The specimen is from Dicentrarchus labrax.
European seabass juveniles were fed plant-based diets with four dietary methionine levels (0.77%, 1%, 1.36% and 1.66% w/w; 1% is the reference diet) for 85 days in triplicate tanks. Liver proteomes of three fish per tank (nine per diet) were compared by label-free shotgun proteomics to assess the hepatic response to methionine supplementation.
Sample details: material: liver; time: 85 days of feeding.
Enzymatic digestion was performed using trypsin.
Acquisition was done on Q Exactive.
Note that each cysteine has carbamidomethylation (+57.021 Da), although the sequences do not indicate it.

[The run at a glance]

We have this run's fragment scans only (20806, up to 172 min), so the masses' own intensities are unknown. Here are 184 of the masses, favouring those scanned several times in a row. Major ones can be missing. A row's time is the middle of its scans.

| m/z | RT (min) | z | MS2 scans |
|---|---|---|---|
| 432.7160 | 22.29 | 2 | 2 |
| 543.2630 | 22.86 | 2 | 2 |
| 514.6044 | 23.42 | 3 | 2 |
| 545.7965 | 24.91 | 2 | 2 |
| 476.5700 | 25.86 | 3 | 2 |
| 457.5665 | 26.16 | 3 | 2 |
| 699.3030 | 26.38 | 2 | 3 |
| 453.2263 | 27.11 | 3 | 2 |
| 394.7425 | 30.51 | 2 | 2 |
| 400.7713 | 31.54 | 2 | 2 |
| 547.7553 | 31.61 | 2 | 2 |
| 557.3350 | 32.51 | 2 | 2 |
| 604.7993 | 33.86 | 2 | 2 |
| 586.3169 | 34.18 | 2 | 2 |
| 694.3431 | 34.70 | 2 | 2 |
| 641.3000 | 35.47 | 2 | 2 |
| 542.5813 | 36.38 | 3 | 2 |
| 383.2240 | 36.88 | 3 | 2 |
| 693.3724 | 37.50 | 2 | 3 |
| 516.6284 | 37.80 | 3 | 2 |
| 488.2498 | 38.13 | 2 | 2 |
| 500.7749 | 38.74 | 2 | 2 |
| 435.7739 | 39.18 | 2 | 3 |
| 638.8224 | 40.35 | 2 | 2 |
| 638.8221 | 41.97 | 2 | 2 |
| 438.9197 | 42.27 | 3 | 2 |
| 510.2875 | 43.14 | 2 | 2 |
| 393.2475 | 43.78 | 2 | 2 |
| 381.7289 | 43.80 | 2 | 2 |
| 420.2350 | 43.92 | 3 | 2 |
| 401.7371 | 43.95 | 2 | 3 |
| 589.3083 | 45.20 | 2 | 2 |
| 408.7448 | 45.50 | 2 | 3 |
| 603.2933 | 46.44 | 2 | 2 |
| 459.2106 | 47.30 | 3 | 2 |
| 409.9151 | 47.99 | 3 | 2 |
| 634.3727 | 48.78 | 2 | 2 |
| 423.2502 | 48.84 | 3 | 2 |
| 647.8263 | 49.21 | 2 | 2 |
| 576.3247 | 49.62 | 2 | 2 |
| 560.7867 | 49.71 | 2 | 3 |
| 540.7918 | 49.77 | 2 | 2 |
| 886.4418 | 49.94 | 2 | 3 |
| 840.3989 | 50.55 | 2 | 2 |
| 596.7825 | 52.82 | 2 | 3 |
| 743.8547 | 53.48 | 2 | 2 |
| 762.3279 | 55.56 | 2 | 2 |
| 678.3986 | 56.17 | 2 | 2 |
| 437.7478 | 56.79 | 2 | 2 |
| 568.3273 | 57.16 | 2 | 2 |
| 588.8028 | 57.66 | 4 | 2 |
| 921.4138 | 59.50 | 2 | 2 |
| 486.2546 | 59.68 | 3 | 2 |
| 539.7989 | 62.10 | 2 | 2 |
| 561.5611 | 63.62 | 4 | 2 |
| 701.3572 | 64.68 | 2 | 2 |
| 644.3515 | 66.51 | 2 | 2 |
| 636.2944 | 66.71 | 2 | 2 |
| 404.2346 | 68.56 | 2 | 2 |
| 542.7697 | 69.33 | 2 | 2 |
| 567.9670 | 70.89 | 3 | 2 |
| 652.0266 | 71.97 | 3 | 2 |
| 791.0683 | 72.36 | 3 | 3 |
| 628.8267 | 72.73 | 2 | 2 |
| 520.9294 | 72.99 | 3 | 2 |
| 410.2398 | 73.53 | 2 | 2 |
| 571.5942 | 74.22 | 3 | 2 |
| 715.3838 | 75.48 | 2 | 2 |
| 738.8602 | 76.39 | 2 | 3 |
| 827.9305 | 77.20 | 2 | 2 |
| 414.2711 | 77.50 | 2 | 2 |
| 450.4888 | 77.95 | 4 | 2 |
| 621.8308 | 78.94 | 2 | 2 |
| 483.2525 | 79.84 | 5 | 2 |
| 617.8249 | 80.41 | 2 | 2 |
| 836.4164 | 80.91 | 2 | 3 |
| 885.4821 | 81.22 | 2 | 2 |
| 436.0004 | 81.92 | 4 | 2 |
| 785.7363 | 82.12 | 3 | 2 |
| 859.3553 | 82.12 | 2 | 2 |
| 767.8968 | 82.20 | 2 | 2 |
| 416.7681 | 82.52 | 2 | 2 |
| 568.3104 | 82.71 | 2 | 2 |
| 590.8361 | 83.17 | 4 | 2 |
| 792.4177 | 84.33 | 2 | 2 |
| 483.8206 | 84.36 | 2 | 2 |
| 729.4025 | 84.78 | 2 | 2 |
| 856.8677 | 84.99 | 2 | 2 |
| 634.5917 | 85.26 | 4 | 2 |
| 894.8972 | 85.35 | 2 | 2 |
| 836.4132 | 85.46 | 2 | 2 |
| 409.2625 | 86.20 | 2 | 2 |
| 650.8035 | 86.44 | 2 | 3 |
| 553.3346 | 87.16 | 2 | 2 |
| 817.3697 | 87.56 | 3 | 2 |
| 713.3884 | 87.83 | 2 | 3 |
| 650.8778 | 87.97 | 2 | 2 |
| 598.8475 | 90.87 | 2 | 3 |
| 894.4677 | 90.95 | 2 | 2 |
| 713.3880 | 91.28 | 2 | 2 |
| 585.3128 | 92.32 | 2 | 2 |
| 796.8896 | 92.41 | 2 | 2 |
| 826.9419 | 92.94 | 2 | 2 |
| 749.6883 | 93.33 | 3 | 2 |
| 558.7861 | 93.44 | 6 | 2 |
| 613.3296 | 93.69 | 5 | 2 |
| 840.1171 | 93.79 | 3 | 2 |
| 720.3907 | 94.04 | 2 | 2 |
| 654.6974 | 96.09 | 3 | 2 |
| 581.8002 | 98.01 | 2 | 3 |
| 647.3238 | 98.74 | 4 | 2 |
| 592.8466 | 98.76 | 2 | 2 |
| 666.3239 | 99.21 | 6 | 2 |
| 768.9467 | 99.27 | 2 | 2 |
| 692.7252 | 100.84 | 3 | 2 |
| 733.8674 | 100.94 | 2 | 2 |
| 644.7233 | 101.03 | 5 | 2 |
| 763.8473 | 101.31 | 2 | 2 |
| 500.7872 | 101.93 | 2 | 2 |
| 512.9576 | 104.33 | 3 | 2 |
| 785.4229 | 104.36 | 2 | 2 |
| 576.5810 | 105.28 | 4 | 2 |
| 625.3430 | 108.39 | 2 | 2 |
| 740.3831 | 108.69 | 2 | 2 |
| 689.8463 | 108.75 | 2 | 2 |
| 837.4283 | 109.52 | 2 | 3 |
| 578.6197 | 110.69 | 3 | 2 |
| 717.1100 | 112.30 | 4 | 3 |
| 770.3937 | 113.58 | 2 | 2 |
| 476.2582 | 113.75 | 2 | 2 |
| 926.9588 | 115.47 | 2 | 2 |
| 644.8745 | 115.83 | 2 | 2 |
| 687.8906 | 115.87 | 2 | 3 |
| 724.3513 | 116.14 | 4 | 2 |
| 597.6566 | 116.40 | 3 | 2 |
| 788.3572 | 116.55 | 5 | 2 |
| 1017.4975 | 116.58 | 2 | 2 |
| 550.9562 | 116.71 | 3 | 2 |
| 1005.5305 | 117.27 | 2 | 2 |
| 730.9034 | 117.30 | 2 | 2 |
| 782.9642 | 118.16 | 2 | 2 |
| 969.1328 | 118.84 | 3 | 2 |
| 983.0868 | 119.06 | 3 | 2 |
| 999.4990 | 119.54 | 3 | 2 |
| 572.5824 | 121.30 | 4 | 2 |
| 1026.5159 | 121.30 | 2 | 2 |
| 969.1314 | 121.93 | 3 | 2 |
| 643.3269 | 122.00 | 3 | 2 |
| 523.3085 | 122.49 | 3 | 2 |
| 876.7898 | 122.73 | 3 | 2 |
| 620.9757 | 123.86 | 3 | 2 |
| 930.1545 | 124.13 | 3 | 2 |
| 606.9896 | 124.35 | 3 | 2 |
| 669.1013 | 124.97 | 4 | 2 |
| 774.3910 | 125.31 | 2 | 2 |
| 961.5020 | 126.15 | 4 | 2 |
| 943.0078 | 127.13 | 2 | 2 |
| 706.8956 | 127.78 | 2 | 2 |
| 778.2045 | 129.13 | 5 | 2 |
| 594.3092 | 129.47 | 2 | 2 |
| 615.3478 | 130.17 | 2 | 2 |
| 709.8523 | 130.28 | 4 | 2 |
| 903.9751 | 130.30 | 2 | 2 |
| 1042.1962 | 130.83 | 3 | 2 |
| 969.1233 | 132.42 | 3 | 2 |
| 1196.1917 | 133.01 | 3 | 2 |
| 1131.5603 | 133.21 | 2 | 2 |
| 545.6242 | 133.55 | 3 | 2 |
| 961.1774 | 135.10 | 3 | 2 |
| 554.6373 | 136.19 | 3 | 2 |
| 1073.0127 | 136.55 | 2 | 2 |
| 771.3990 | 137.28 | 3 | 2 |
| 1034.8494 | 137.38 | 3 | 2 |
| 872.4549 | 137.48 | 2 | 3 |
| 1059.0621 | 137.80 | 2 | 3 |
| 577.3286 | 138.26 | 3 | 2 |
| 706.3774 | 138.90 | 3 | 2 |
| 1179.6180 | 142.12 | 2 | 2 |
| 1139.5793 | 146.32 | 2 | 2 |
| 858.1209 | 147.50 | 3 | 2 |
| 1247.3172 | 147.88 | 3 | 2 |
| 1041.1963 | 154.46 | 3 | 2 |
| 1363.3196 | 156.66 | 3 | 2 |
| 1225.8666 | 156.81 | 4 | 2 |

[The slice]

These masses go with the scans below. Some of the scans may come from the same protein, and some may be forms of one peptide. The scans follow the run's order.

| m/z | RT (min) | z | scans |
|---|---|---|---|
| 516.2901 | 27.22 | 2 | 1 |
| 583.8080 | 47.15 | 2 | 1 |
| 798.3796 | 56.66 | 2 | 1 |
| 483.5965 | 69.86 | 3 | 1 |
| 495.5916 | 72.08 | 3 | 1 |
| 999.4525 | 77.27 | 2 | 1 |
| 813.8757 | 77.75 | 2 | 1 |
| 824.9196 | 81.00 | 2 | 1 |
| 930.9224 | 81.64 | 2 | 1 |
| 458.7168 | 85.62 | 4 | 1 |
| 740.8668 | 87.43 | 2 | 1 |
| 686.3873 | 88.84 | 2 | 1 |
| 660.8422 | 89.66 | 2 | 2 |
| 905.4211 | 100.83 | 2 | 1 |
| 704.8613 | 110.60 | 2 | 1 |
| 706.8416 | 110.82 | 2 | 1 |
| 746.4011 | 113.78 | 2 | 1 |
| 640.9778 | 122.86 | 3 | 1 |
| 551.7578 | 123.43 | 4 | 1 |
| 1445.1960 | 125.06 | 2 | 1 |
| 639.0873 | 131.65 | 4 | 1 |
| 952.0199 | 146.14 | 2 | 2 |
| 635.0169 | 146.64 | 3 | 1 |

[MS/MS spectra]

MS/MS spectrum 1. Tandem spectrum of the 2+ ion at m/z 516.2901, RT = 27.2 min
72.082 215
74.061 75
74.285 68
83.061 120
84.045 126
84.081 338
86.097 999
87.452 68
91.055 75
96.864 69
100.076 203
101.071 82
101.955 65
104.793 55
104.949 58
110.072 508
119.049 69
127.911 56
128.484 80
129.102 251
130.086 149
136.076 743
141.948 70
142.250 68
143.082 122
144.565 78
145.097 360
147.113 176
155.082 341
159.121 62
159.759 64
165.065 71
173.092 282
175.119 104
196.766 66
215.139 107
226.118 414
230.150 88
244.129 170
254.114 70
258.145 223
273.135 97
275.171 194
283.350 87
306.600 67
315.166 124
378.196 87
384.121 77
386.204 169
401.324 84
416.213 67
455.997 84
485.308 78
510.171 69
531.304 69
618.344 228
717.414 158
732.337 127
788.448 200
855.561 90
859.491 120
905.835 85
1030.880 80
Interpretation: ATAAVTLEQK, probability 99%
Peaks accounted for: immonium V (72.082) | immonium T (74.061) | immonium E-H2O (84.045) | immonium K-NH3 (84.081) | immonium L/I (86.097) | immonium Q (101.071) | y_1-H2O (129.102) | y_1-NH3 (130.086) | internal AA (143.082) | a_2 (145.097) | y_1 (147.113) | b_2-H2O (155.082) | b_2 (173.092) | internal TL (215.139) | b_3-H2O (226.118) | b_3 (244.129) | y_2-NH3 (258.145) | y_2 (275.171) | b_4 (315.166) | y_3-H2O (386.204) | y_5 (618.344) | y_6 (717.414) | y_7 (788.448) | y_8 (859.491)

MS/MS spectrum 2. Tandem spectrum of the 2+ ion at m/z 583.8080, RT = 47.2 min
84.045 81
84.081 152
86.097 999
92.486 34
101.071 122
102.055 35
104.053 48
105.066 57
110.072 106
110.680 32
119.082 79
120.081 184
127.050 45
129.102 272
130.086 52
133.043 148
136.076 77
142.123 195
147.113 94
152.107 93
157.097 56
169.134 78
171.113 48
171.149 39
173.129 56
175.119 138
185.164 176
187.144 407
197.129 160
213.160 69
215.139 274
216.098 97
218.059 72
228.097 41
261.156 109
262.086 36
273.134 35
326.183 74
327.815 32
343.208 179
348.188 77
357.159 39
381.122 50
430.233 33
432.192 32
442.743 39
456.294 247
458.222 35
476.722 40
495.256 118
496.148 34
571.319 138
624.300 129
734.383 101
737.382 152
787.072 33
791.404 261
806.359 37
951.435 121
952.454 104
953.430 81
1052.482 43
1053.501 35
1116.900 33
Interpretation: LTSQLEFSNK, probability 99%
Peaks accounted for: immonium E-H2O (84.045) | immonium K-NH3 (84.081) | immonium L/I (86.097) | immonium Q (101.071) | immonium E (102.055) | immonium F (120.081) | y_1-H2O (129.102) | y_1-NH3 (130.086) | y_1 (147.113) | a_2 (187.144) | b_2-H2O (197.129) | b_2 (215.139) | y_2 (261.156) | y_3 (348.188) | b_4 (430.233) | internal SQLE (458.222) | y_4 (495.256) | y_5 (624.300) | y_6 (737.382)

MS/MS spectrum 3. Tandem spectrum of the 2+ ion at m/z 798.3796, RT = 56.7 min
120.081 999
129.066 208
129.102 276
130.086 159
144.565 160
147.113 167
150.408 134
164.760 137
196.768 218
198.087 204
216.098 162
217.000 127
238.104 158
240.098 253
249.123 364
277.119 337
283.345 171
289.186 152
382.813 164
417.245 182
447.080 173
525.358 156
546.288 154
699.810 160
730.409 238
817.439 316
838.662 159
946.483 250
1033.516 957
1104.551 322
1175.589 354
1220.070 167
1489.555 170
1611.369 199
Interpretation: FEGSAASESALEQAAK, probability 99%
Peaks accounted for: immonium F (120.081) | y_1-H2O (129.102) | y_1-NH3 (130.086) | y_1 (147.113) | internal GSA-H2O (198.087) | internal GSA (216.098) | a_2 (249.123) | b_2 (277.119) | y_3 (289.186) | y_4 (417.245) | y_5 (546.288) | y_7 (730.409) | y_8 (817.439) | y_9 (946.483) | y_10 (1033.516) | y_11 (1104.551) | y_12 (1175.589)

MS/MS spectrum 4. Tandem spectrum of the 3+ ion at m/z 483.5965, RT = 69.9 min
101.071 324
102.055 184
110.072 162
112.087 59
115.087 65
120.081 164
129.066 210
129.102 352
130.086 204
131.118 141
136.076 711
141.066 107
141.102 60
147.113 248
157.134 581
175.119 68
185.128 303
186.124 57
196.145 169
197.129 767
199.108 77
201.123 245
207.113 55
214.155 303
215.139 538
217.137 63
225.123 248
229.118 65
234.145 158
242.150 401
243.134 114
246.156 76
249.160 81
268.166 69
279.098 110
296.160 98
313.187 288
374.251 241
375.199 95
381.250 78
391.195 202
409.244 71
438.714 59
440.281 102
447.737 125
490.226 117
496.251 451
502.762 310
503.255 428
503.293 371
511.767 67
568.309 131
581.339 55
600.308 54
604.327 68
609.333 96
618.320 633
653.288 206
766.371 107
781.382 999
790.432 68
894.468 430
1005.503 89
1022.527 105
Interpretation: ELALQIYDEARK, probability 99%
Peaks accounted for: immonium Q (101.071) | a_1 (102.055) | immonium R-NH3 (112.087) | y_1-H2O (129.102) | y_1-NH3 (130.086) | immonium Y (136.076) | y_1 (147.113) | internal LA-CO (157.134) | internal LA (185.128) | internal LQ-CO (214.155) | a_2 (215.139) | b_2-H2O (225.123) | internal LQ (242.150) | b_2 (243.134) | internal YD (279.098) | b_3-H2O (296.160) | internal ALQ (313.187) | y_3 (374.251) | y_6++ (391.195) | b_4-H2O (409.244) | y_7++ (447.737) | y_8-H2O++ (502.762) | y_8-NH3++ (503.255) | y_4 (503.293) | y_8++ (511.767) | y_9++ (568.309) | y_5-H2O (600.308) | y_5 (618.320) | y_6 (781.382) | y_7 (894.468) | y_8-NH3 (1005.503) | y_8 (1022.527)

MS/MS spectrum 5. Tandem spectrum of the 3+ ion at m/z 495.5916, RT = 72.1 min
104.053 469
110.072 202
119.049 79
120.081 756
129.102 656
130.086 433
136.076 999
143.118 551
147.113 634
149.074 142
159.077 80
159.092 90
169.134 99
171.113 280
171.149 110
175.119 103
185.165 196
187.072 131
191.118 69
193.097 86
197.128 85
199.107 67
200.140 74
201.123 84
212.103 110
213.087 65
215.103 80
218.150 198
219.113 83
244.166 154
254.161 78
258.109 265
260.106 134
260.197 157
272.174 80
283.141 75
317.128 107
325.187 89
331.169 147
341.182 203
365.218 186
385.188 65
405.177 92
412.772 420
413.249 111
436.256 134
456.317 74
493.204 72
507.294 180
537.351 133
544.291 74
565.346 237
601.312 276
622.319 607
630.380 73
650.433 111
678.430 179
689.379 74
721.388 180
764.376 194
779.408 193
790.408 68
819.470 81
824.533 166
Interpretation: KNVAMGYVDAAFAK, probability 99%
Peaks accounted for: immonium M (104.053) | immonium F (120.081) | y_1-H2O (129.102) | y_1-NH3 (130.086) | immonium Y (136.076) | internal VA-CO (143.118) | y_1 (147.113) | internal DA-CO (159.077) | internal VA (171.113) | internal DA (187.072) | internal AF-CO (191.118) | y_2-H2O (200.140) | y_2-NH3 (201.123) | internal VD (215.103) | y_2 (218.150) | internal AF (219.113) | internal DAA (258.109) | internal AMG (260.106) | b_3-NH3 (325.187) | y_3 (365.218) | internal DAAF (405.177) | b_4 (413.249) | y_4 (436.256) | y_5 (507.294) | b_5 (544.291) | b_6 (601.312) | y_6 (622.319) | y_7 (721.388) | b_7 (764.376)

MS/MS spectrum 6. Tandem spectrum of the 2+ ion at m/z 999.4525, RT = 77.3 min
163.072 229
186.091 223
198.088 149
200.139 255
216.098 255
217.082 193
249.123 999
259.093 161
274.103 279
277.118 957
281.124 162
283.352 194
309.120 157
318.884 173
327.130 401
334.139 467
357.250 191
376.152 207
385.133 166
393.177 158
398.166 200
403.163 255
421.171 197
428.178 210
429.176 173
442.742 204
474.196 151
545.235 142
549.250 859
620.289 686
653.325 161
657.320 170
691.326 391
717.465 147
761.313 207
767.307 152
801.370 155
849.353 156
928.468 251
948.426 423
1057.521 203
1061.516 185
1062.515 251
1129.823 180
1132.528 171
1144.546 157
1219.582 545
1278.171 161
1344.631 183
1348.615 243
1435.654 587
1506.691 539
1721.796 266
Relative to scan 3, this peptide measures about 402.15 Da heavier. The peaks in common include that scan's b_2. Shifted by that mass: that scan's y_1 to 549.250 (y_5 here), y_3 to 691.326 (y_7 here), y_5 to 948.426 (y_9 here), y_8 to 1219.582 (y_12 here), y_9 to 1348.615 (y_13 here).
Interpretation: FEGSAASESALEQAAKEESG, probability 99%
Peaks accounted for: y_2 (163.072) | internal GSA-H2O (198.088) | internal AK (200.139) | internal GSA (216.098) | internal SE (217.082) | a_2 (249.123) | internal EE (259.093) | y_3-H2O (274.103) | b_2 (277.118) | b_3 (334.139) | a_4 (393.177) | b_4-H2O (403.163) | b_4 (421.171) | b_5-H2O (474.196) | b_6-H2O (545.235) | y_5 (549.250) | y_6 (620.289) | y_7 (691.326) | b_8-H2O (761.313) | y_8-H2O (801.370) | y_9 (948.426) | y_10 (1061.516) | y_12 (1219.582) | y_13 (1348.615) | y_14 (1435.654) | y_15 (1506.691) | y_18 (1721.796)

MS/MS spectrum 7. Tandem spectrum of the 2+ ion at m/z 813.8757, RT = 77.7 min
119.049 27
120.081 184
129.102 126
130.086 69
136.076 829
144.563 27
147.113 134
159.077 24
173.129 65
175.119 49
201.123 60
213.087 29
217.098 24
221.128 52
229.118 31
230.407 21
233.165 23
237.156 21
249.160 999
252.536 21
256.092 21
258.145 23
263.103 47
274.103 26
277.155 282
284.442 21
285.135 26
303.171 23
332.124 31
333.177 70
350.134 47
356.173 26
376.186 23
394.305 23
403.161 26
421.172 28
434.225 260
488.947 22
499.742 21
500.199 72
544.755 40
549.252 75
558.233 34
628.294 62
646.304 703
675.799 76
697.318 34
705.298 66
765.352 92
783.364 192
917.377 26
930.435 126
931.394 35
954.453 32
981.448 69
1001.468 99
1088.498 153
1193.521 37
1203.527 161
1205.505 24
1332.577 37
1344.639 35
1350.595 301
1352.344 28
Interpretation: YIFDSAFHPDTGEK, probability 99%
Peaks accounted for: immonium F (120.081) | y_1-H2O (129.102) | y_1-NH3 (130.086) | immonium Y (136.076) | y_1 (147.113) | internal SA (159.077) | internal PD (213.087) | a_2 (249.160) | internal DSA-H2O (256.092) | y_2-H2O (258.145) | internal FD (263.103) | internal DSA (274.103) | b_2 (277.155) | internal FH (285.135) | internal FDS-H2O (332.124) | y_3 (333.177) | internal FDS (350.134) | internal AFH (356.173) | internal IFD (376.186) | internal FDSA (421.172) | y_4 (434.225) | internal PDTGE (500.199) | y_10++ (544.755) | y_5 (549.252) | y_6-H2O (628.294) | y_6 (646.304) | y_12++ (675.799) | b_6 (697.318) | y_7-H2O (765.352) | y_7 (783.364) | y_8 (930.435) | b_8 (981.448) | y_9 (1001.468) | y_10 (1088.498) | b_10 (1193.521) | y_11 (1203.527) | y_12-H2O (1332.577) | y_12 (1350.595)

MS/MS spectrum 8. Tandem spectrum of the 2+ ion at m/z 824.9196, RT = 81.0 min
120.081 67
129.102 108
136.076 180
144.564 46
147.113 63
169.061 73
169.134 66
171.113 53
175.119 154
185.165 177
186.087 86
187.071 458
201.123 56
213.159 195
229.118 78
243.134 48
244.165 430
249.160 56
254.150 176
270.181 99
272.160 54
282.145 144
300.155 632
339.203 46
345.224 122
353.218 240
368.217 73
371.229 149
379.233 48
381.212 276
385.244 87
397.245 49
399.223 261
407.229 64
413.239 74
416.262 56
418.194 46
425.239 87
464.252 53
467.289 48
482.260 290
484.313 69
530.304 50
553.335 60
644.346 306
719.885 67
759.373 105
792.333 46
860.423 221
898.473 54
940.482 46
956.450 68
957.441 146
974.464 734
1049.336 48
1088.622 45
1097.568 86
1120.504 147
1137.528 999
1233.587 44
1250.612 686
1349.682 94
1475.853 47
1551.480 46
Interpretation: EGLVLYNTDNNAGLR, probability 99%
Peaks accounted for: immonium Y (136.076) | b_2-H2O (169.061) | internal GL (171.113) | y_1 (175.119) | internal LV-CO (185.165) | internal NA (186.087) | b_2 (187.071) | internal LV (213.159) | internal GLV (270.181) | a_3 (272.160) | b_3-H2O (282.145) | b_3 (300.155) | y_3 (345.224) | a_4 (371.229) | b_4-H2O (381.212) | b_4 (399.223) | y_4 (416.262) | y_5 (530.304) | y_6 (644.346) | y_7 (759.373) | y_8 (860.423) | y_9-H2O (956.450) | y_9-NH3 (957.441) | y_9 (974.464) | y_10-NH3 (1120.504) | y_10 (1137.528) | y_11 (1250.612) | y_12 (1349.682)

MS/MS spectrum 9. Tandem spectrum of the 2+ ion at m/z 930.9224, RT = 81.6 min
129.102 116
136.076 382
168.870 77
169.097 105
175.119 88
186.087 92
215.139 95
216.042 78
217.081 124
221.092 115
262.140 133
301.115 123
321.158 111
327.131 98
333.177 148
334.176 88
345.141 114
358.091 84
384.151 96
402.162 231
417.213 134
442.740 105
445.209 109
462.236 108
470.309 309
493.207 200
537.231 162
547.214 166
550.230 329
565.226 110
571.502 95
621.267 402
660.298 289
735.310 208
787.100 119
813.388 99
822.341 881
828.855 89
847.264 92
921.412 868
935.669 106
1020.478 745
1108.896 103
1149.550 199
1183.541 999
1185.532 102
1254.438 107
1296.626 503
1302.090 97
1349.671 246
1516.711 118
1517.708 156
Interpretation: TDQGYLYVVSNAGCADK, probability 99%
Peaks accounted for: y_1-H2O (129.102) | immonium Y (136.076) | internal QG (186.087) | b_2 (217.081) | internal GY (221.092) | y_2 (262.140) | internal DQG (301.115) | b_3-H2O (327.131) | y_3 (333.177) | internal GYL (334.176) | b_3 (345.141) | b_4-H2O (384.151) | b_4 (402.162) | internal QGYL (462.236) | y_4 (493.207) | a_5 (537.231) | b_5-H2O (547.214) | y_5 (550.230) | b_5 (565.226) | y_6 (621.267) | b_6-H2O (660.298) | y_7 (735.310) | y_8 (822.341) | y_9 (921.412) | y_10 (1020.478) | y_11 (1183.541) | y_12 (1296.626) | y_14 (1516.711) | y_14 13C (1517.708)

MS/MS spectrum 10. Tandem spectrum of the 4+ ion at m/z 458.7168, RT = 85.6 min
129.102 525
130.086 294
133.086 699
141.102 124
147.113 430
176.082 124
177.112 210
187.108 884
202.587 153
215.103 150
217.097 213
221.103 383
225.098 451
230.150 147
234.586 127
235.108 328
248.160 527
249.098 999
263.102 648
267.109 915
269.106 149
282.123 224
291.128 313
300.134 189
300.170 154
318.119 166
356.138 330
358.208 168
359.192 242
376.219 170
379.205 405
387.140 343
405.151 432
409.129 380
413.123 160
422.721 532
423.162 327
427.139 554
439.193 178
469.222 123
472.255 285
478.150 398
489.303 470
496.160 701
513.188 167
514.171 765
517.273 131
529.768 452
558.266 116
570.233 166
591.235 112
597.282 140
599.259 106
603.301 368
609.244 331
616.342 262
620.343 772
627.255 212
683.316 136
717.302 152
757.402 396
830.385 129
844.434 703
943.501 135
Interpretation: EHCSIFDVSHMLQTK, probability 99%
Peaks accounted for: y_1-H2O (129.102) | y_1-NH3 (130.086) | y_1 (147.113) | internal VS (187.108) | internal DV (215.103) | internal SH (225.098) | y_2-H2O (230.150) | internal FD-CO (235.108) | y_2 (248.160) | b_2-H2O (249.098) | internal FD (263.102) | b_2 (267.109) | internal HM (269.106) | internal SHM (356.138) | y_3-H2O (358.208) | y_3-NH3 (359.192) | y_3 (376.219) | y_6++ (379.205) | b_3-H2O (409.129) | y_7++ (422.721) | b_3 (427.139) | internal DVSH (439.193) | internal SHML (469.222) | y_8++ (472.255) | y_4 (489.303) | b_4-H2O (496.160) | b_4 (514.171) | y_9++ (529.768) | a_5 (599.259) | y_10++ (603.301) | b_5-H2O (609.244) | y_5 (620.343) | b_5 (627.255) | y_6 (757.402) | y_7 (844.434) | y_8 (943.501)

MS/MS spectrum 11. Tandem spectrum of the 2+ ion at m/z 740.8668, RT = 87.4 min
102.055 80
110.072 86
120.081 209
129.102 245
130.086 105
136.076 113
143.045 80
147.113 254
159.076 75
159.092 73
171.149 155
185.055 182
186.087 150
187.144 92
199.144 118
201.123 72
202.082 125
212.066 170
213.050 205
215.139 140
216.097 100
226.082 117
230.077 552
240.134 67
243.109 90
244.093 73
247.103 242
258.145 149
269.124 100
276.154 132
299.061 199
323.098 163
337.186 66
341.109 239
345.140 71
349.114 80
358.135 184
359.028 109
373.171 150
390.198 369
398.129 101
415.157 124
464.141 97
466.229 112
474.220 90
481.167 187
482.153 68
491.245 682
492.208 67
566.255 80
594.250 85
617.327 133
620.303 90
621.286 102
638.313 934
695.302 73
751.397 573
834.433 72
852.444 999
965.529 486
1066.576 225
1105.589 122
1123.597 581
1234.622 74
Interpretation: DNQGTLTLFTNEK, probability 99%
Peaks accounted for: immonium E (102.055) | immonium F (120.081) | y_1-H2O (129.102) | y_1-NH3 (130.086) | y_1 (147.113) | internal GT (159.076) | internal QG (186.087) | internal TL-CO (187.144) | a_2 (202.082) | b_2-H2O (212.066) | b_2-NH3 (213.050) | internal TL (215.139) | internal TN (216.097) | internal NE-H2O (226.082) | b_2 (230.077) | internal NQ (243.109) | internal NE (244.093) | y_2-H2O (258.145) | y_2 (276.154) | b_3-NH3 (341.109) | internal TNE (345.140) | b_3 (358.135) | y_3-NH3 (373.171) | y_3 (390.198) | b_4-NH3 (398.129) | b_4 (415.157) | y_4-NH3 (474.220) | y_4 (491.245) | internal FTNE (492.208) | y_11-H2O++ (617.327) | y_5-H2O (620.303) | y_5-NH3 (621.286) | y_5 (638.313) | y_6 (751.397) | y_7-H2O (834.433) | y_7 (852.444) | y_8 (965.529) | y_9 (1066.576) | y_10-H2O (1105.589) | y_10 (1123.597) | y_11-NH3 (1234.622)

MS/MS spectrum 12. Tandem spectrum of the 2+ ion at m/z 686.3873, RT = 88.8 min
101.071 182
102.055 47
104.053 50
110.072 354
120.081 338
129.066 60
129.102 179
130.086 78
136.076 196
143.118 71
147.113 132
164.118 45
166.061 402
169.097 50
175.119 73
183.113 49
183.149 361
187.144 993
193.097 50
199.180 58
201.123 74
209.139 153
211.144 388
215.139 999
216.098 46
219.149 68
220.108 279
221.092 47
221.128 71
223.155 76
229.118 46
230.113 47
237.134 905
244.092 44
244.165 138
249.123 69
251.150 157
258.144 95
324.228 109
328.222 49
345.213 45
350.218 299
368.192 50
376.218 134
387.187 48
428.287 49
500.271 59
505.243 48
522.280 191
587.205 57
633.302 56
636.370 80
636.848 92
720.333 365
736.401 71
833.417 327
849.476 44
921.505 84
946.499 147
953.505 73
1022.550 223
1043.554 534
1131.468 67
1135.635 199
Interpretation: VHLTGLDIFTQK, probability 99%
Peaks accounted for: immonium Q (101.071) | immonium H (110.072) | immonium F (120.081) | y_1-H2O (129.102) | y_1-NH3 (130.086) | y_1 (147.113) | a_2 (209.139) | b_2 (237.134) | y_2-NH3 (258.144) | b_3 (350.218) | y_3 (376.218) | internal TGLD (387.187) | y_5 (636.370) | y_11++ (636.848) | b_7 (736.401) | b_8 (849.476) | y_8 (921.505) | y_9 (1022.550) | y_10 (1135.635)

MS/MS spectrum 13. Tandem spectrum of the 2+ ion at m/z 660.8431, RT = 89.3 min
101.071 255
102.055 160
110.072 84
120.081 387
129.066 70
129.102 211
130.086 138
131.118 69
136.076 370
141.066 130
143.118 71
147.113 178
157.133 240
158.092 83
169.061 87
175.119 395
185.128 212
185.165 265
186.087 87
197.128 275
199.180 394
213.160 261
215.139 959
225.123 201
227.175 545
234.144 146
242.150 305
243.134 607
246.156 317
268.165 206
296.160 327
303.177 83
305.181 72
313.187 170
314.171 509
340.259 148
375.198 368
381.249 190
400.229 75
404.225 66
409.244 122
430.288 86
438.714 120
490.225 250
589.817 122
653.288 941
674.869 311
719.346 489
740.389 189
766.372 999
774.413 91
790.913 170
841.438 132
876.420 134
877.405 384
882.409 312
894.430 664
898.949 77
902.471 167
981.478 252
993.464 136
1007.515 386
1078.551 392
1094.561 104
Compared with scan 4, this peptide measures about 128.10 Da lighter. Recurring here: that scan's b_2. Shifted by that mass: that scan's y_3 to 246.156 (y_2 here), y_4 to 375.198 (y_3 here), y_5 to 490.225 (y_4 here), y_6 to 653.288 (y_5 here), y_7 to 766.372 (y_6 here).
Interpretation: ELALQIYDEAR, probability 99%
Peaks accounted for: immonium Q (101.071) | a_1 (102.055) | immonium Y (136.076) | internal LA-CO (157.133) | y_1-NH3 (158.092) | y_1 (175.119) | internal LA (185.128) | a_2 (215.139) | b_2-H2O (225.123) | internal LQ (242.150) | b_2 (243.134) | y_2 (246.156) | b_3-H2O (296.160) | internal ALQ (313.187) | b_3 (314.171) | y_3 (375.198) | b_4-H2O (409.244) | y_7-H2O++ (438.714) | y_4 (490.225) | y_5 (653.288) | y_6 (766.372) | y_7-H2O (876.420) | y_7-NH3 (877.405) | y_7 (894.430) | y_8 (1007.515) | y_9 (1078.551)

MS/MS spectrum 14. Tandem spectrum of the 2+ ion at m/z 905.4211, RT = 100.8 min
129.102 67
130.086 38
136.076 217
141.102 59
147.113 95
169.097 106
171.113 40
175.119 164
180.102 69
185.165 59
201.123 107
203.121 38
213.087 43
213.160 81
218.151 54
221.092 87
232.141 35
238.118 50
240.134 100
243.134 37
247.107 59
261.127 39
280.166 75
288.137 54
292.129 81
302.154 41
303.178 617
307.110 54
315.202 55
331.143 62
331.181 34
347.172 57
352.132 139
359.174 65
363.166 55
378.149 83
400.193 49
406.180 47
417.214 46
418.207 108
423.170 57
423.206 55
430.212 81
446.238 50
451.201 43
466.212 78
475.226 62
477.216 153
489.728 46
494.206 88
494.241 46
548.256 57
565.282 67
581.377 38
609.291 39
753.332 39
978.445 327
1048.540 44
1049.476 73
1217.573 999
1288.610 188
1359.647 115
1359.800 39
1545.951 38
Interpretation: YGMVAAPAAPQMFGN[+0.9840]AGR, probability 99%
Peaks accounted for: immonium Y (136.076) | internal AP-CO (141.102) | internal AP (169.097) | internal VA (171.113) | y_1 (175.119) | b_2 (221.092) | y_2 (232.141) | internal AAP (240.134) | internal GMV (288.137) | internal MVA (302.154) | y_3 (303.178) | b_3 (352.132) | internal GMVA (359.174) | y_4-H2O (400.193) | y_4 (418.207) | a_4 (423.206) | b_4 (451.201) | y_5 (475.226) | y_9++ (489.728) | y_12++ (609.291) | y_7 (753.332) | y_9 (978.445) | y_10 (1049.476) | y_12 (1217.573) | y_13 (1288.610) | y_14 (1359.647)

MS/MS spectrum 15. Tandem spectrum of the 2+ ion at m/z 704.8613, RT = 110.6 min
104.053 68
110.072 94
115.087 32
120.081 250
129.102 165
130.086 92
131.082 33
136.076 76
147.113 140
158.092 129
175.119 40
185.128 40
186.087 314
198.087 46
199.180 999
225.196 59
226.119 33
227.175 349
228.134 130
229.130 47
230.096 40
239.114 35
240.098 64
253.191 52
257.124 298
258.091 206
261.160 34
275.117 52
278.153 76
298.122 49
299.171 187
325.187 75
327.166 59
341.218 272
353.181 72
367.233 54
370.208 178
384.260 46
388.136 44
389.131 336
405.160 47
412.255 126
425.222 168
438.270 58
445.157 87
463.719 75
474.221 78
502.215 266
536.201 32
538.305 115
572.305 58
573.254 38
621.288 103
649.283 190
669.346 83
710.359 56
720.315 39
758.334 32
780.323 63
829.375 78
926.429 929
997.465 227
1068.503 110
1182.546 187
Interpretation: unassigned

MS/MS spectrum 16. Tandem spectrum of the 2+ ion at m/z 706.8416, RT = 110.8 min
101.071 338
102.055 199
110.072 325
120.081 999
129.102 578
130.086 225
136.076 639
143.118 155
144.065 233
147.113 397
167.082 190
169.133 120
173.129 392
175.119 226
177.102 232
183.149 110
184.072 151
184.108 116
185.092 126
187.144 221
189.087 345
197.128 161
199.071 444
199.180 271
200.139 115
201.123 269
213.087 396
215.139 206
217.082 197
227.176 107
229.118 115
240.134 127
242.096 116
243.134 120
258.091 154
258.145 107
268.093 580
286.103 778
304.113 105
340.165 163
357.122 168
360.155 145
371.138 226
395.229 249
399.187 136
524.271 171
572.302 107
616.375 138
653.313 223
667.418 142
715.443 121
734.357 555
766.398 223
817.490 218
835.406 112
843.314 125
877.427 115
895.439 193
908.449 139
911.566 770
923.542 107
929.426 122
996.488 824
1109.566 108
Interpretation: DTSITEIEETFK, probability 99%
Peaks accounted for: immonium E (102.055) | immonium F (120.081) | y_1-H2O (129.102) | y_1-NH3 (130.086) | y_1 (147.113) | a_2 (189.087) | b_2-H2O (199.071) | b_2 (217.082) | b_3-H2O (286.103) | b_3 (304.113) | y_3 (395.229) | b_4-H2O (399.187) | y_4 (524.271) | y_5 (653.313) | y_6 (766.398) | y_7-H2O (877.427) | y_7 (895.439) | y_8 (996.488) | y_9 (1109.566)

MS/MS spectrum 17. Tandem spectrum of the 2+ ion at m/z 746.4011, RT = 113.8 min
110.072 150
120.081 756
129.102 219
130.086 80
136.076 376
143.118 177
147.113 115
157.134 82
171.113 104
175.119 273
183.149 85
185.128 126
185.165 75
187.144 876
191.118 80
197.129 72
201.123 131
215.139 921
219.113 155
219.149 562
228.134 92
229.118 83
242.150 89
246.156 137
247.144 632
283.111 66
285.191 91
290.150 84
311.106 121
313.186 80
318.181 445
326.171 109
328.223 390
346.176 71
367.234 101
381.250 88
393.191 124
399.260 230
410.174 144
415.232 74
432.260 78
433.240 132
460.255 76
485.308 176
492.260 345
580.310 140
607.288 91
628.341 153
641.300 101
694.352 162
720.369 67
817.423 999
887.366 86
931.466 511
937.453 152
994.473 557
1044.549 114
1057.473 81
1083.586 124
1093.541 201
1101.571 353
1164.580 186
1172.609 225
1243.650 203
Interpretation: TLLAVGGWNFGTQK, probability 99%
Peaks accounted for: immonium F (120.081) | y_1-H2O (129.102) | y_1-NH3 (130.086) | y_1 (147.113) | a_2 (187.144) | b_2-H2O (197.129) | b_2 (215.139) | internal AVG (228.134) | b_3 (328.223) | b_4-H2O (381.250) | b_4 (399.260) | y_4-H2O (415.232) | y_4 (433.240) | y_5 (580.310) | y_6 (694.352) | y_8 (937.453) | y_9 (994.473) | y_10 (1093.541) | y_11 (1164.580)

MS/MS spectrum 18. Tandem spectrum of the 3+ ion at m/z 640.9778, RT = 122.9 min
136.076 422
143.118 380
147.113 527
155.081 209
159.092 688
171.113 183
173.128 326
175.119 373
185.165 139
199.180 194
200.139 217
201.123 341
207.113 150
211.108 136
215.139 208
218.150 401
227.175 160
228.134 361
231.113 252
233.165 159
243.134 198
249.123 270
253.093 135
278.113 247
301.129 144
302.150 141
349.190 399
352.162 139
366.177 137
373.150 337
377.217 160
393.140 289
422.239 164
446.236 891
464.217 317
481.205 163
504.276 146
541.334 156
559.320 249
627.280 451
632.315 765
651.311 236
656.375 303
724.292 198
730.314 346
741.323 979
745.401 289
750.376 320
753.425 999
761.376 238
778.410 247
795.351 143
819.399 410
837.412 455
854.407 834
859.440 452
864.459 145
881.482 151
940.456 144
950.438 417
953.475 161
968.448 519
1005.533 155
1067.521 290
Interpretation: GIDIHDVSMVLNYDMAK, probability 99%
Peaks accounted for: immonium Y (136.076) | a_2 (143.118) | y_1 (147.113) | b_2 (171.113) | y_2-H2O (200.139) | y_2-NH3 (201.123) | y_2 (218.150) | internal LN (228.134) | internal HD (253.093) | internal NY (278.113) | y_3 (349.190) | internal HDV (352.162) | internal DIH (366.177) | internal NYD (393.140) | y_4 (464.217) | internal DIHD (481.205) | y_5 (627.280) | b_6 (651.311) | y_6-NH3 (724.292) | y_6 (741.323) | b_7 (750.376) | b_8-H2O (819.399) | b_8 (837.412) | y_7 (854.407) | a_9 (940.456) | b_9-H2O (950.438) | y_8 (953.475) | b_9 (968.448) | b_10 (1067.521)
Probable second peptide in the scan: FSWNLWPSSR [z=2] - y_1 (175.119) | y_4 (446.236) | y_5 (632.315) | y_6 (745.401) | y_7 (859.440)

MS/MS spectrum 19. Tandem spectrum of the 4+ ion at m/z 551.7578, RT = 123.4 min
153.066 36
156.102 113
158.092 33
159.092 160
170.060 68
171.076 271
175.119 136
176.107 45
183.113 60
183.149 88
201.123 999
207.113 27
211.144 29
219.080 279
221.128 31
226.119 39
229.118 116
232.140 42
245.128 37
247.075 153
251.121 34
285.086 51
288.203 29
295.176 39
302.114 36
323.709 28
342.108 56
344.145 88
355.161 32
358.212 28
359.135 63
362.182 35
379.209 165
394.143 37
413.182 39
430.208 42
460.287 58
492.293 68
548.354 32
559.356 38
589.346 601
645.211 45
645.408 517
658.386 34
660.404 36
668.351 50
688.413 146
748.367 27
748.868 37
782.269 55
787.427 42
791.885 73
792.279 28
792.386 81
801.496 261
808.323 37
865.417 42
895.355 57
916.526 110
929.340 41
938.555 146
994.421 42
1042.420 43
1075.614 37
Interpretation: DIDMFSMCEHHLVPIFGR, probability 99%
Peaks accounted for: y_1-NH3 (158.092) | y_1 (175.119) | internal PI-CO (183.149) | a_2 (201.123) | internal PI (211.144) | internal SM (219.080) | b_2 (229.118) | y_2 (232.140) | internal DM (247.075) | y_5++ (295.176) | b_3 (344.145) | internal PIF (358.212) | y_3-NH3 (362.182) | y_3 (379.209) | internal DMF (394.143) | y_4 (492.293) | y_5 (589.346) | y_6 (688.413) | y_12++ (748.367) | y_12++ 13C (748.868) | y_13++ (791.885) | y_13++ 13C (792.386) | y_7 (801.496) | y_14++ (865.417) | y_8 (938.555) | y_9 (1075.614)
Probable second peptide in the scan: WDGVPFILR [z=2] - y_2 (288.203) | b_2 (302.114) | b_3 (359.135) | y_4 (548.354) | y_5 (645.408) | y_8 (916.526)

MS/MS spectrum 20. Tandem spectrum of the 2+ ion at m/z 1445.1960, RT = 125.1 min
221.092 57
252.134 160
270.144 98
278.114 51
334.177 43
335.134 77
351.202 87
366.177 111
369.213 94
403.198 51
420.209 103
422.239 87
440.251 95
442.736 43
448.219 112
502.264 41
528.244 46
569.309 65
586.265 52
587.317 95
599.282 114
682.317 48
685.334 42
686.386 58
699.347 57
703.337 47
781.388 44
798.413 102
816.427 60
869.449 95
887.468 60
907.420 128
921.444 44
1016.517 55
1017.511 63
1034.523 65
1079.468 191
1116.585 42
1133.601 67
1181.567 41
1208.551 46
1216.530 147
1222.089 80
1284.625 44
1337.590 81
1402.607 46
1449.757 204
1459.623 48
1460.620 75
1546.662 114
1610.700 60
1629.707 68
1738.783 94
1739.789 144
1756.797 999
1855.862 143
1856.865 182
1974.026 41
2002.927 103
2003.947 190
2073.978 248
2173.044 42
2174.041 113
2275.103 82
Interpretation: unassigned

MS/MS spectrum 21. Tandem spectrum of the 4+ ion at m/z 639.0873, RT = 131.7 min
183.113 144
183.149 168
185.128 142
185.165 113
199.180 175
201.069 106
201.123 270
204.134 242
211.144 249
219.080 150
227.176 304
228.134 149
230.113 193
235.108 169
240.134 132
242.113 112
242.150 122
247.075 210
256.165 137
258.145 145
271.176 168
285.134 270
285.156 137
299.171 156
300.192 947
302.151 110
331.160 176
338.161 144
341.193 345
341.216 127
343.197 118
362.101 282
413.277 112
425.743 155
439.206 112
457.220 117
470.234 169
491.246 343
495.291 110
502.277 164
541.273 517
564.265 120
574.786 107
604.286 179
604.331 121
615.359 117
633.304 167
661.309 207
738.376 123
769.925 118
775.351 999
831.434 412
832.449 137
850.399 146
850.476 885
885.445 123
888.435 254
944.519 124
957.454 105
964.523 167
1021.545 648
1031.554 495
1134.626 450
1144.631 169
Interpretation: unknown

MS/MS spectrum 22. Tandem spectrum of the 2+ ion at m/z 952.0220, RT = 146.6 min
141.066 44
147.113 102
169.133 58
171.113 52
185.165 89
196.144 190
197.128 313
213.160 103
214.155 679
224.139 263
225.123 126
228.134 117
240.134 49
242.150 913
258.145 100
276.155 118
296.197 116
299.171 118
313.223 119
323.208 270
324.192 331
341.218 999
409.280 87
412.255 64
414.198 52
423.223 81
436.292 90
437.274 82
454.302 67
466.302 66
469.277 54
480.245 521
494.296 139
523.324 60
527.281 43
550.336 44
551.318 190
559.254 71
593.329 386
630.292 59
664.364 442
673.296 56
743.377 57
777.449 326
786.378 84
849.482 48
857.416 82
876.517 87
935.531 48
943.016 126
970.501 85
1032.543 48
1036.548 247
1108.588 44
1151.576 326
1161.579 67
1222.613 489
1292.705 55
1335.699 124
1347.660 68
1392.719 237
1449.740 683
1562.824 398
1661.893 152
Interpretation: QLVLGGLADCVLALGFEK, probability 99%
Peaks accounted for: y_1 (147.113) | internal LG (171.113) | internal LV-CO (185.165) | internal LV (213.160) | a_2 (214.155) | b_2-H2O (224.139) | b_2-NH3 (225.123) | internal LGG (228.134) | b_2 (242.150) | y_2-H2O (258.145) | y_2 (276.155) | internal GGLA (299.171) | a_3 (313.223) | b_3-H2O (323.208) | b_3-NH3 (324.192) | b_3 (341.218) | y_3 (423.223) | b_4-H2O (436.292) | b_4-NH3 (437.274) | b_4 (454.302) | y_4 (480.245) | b_5-NH3 (494.296) | b_6-H2O (550.336) | b_6-NH3 (551.318) | y_5 (593.329) | y_6 (664.364) | y_7 (777.449) | b_9-H2O (849.482) | y_8 (876.517) | parent-H2O++ (943.016) | y_9 (1036.548) | b_11-H2O (1108.588) | y_10 (1151.576) | y_11 (1222.613) | b_13-H2O (1292.705) | y_12 (1335.699) | y_13 (1392.719) | y_14 (1449.740) | y_15 (1562.824) | y_16 (1661.893)

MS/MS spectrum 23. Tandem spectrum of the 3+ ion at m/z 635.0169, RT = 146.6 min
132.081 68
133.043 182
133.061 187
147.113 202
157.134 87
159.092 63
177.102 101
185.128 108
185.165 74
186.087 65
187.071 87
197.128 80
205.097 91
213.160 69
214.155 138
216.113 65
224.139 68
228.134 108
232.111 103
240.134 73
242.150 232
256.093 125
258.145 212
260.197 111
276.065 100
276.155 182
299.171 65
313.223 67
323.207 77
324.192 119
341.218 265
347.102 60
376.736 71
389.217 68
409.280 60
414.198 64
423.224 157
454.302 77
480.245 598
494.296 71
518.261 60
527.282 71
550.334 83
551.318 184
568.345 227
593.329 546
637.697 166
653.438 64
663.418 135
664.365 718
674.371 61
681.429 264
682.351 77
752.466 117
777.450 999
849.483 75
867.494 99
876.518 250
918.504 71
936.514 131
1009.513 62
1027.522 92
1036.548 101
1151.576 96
Same neutral mass as scan 22, in a different charge state and at about the same time. Recurring here: scan 22's y_3, y_4, y_5, y_6, y_7, y_8, y_9 and y_10.
Interpretation: QLVLGGLADCVLALGFEK, probability 99%
Peaks accounted for: immonium C(cam) (133.043) | y_1 (147.113) | internal LA-CO (157.134) | internal GF-CO (177.102) | internal LA (185.128) | internal LV-CO (185.165) | internal AD (187.071) | internal GF (205.097) | internal LV (213.160) | a_2 (214.155) | b_2-H2O (224.139) | internal LGG (228.134) | y_4-NH3++ (232.111) | b_2 (242.150) | y_2-H2O (258.145) | internal DC (276.065) | y_2 (276.155) | internal GGLA (299.171) | a_3 (313.223) | b_3-H2O (323.207) | b_3-NH3 (324.192) | b_3 (341.218) | internal ADC (347.102) | internal ALGF (389.217) | y_3 (423.224) | b_4 (454.302) | y_4 (480.245) | b_5-NH3 (494.296) | b_6-H2O (550.334) | b_6-NH3 (551.318) | b_6 (568.345) | y_5 (593.329) | a_7 (653.438) | b_7-H2O (663.418) | y_6 (664.365) | b_7 (681.429) | b_8 (752.466) | y_7 (777.450) | b_9-H2O (849.483) | b_9 (867.494) | y_8 (876.518) | b_10-H2O (1009.513) | b_10 (1027.522) | y_9 (1036.548) | y_10 (1151.576)

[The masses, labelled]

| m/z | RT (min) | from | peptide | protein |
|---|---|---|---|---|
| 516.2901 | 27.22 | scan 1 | ATAAVTLEQK | Translocated promoter region a, nuclear basket protein (A0A8P4GGC1) |
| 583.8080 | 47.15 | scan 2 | LTSQLEFSNK | Translocated promoter region a, nuclear basket protein (A0A8P4GGC1) |
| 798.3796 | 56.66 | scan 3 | FEGSAASESALEQAAK | VPS26, retromer complex component B (A0A8P4GUD3) |
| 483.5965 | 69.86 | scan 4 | ELALQIYDEARK | ddx3xa |
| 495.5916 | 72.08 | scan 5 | KNVAMGYVDAAFAK | amt |
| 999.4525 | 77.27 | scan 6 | FEGSAASESALEQAAKEESG | VPS26, retromer complex component B (A0A8P4GUD3) |
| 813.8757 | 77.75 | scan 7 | YIFDSAFHPDTGEK | sfxn1 |
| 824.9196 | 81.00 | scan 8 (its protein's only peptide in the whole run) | EGLVLYNTDNNAGLR | Tetraspanin (A0A8C4I6F5) (rests on one peptide) |
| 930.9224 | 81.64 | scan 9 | TDQGYLYVVSNAGCADK | amt |
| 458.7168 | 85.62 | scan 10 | EHCSIFDVSHMLQTK | amt |
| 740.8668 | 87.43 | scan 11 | DNQGTLTLFTNEK | amt |
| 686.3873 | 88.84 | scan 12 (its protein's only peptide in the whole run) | VHLTGLDIFTQK | Eukaryotic translation initiation factor 5A (A0A8P4KCQ4) (rests on one peptide) |
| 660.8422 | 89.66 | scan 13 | ELALQIYDEAR | ddx3xa |
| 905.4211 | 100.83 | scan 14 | YGMVAAPAAPQMFGN[+0.9840]AGR | scp2a |
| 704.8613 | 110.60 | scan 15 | unassigned | - |
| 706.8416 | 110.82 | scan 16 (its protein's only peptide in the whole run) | DTSITEIEETFK | drd4-rs (rests on one peptide) |
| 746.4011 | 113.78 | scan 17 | TLLAVGGWNFGTQK | chitinase (A0A8C4EXT0) |
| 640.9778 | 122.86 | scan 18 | GIDIHDVSMVLNYDMAK | ddx23 |
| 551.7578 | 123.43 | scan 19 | DIDMFSMCEHHLVPIFGR | gch1 |
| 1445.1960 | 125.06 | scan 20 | unassigned | - |
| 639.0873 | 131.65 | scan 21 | unassigned | - |
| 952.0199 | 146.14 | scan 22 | QLVLGGLADCVLALGFEK | scp2a |
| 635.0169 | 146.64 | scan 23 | QLVLGGLADCVLALGFEK | scp2a |

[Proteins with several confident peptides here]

- Scans 1 and 2: 2 peptides of Translocated promoter region a, nuclear basket protein (LOC127363989, A0A8P4GGC1). These scans cover residues 716-725 and 1075-1084 of its 2549 residues.
- Scans 3 and 6: 2 peptides of VPS26, retromer complex component B (A0A8P4GUD3). These scans cover residues 306-325 of its 325 residues.
- Scans 4 and 13: 2 peptides of RNA helicase (ddx3xa, A0A8C4H6T9). These scans cover residues 364-375 of its 745 residues.
- Scans 5, 9, 10 and 11: 4 peptides of Aminomethyltransferase (amt, A0A8P4G6J8). These scans cover residues 151-165, 188-200, 212-228 and 435-448 of its 479 residues.
- Scans 14, 22 and 23: 2 peptides of Sterol carrier protein 2 (scp2a, A0A8P4K8Q8). These scans cover residues 101-118 and 146-163 of its 547 residues.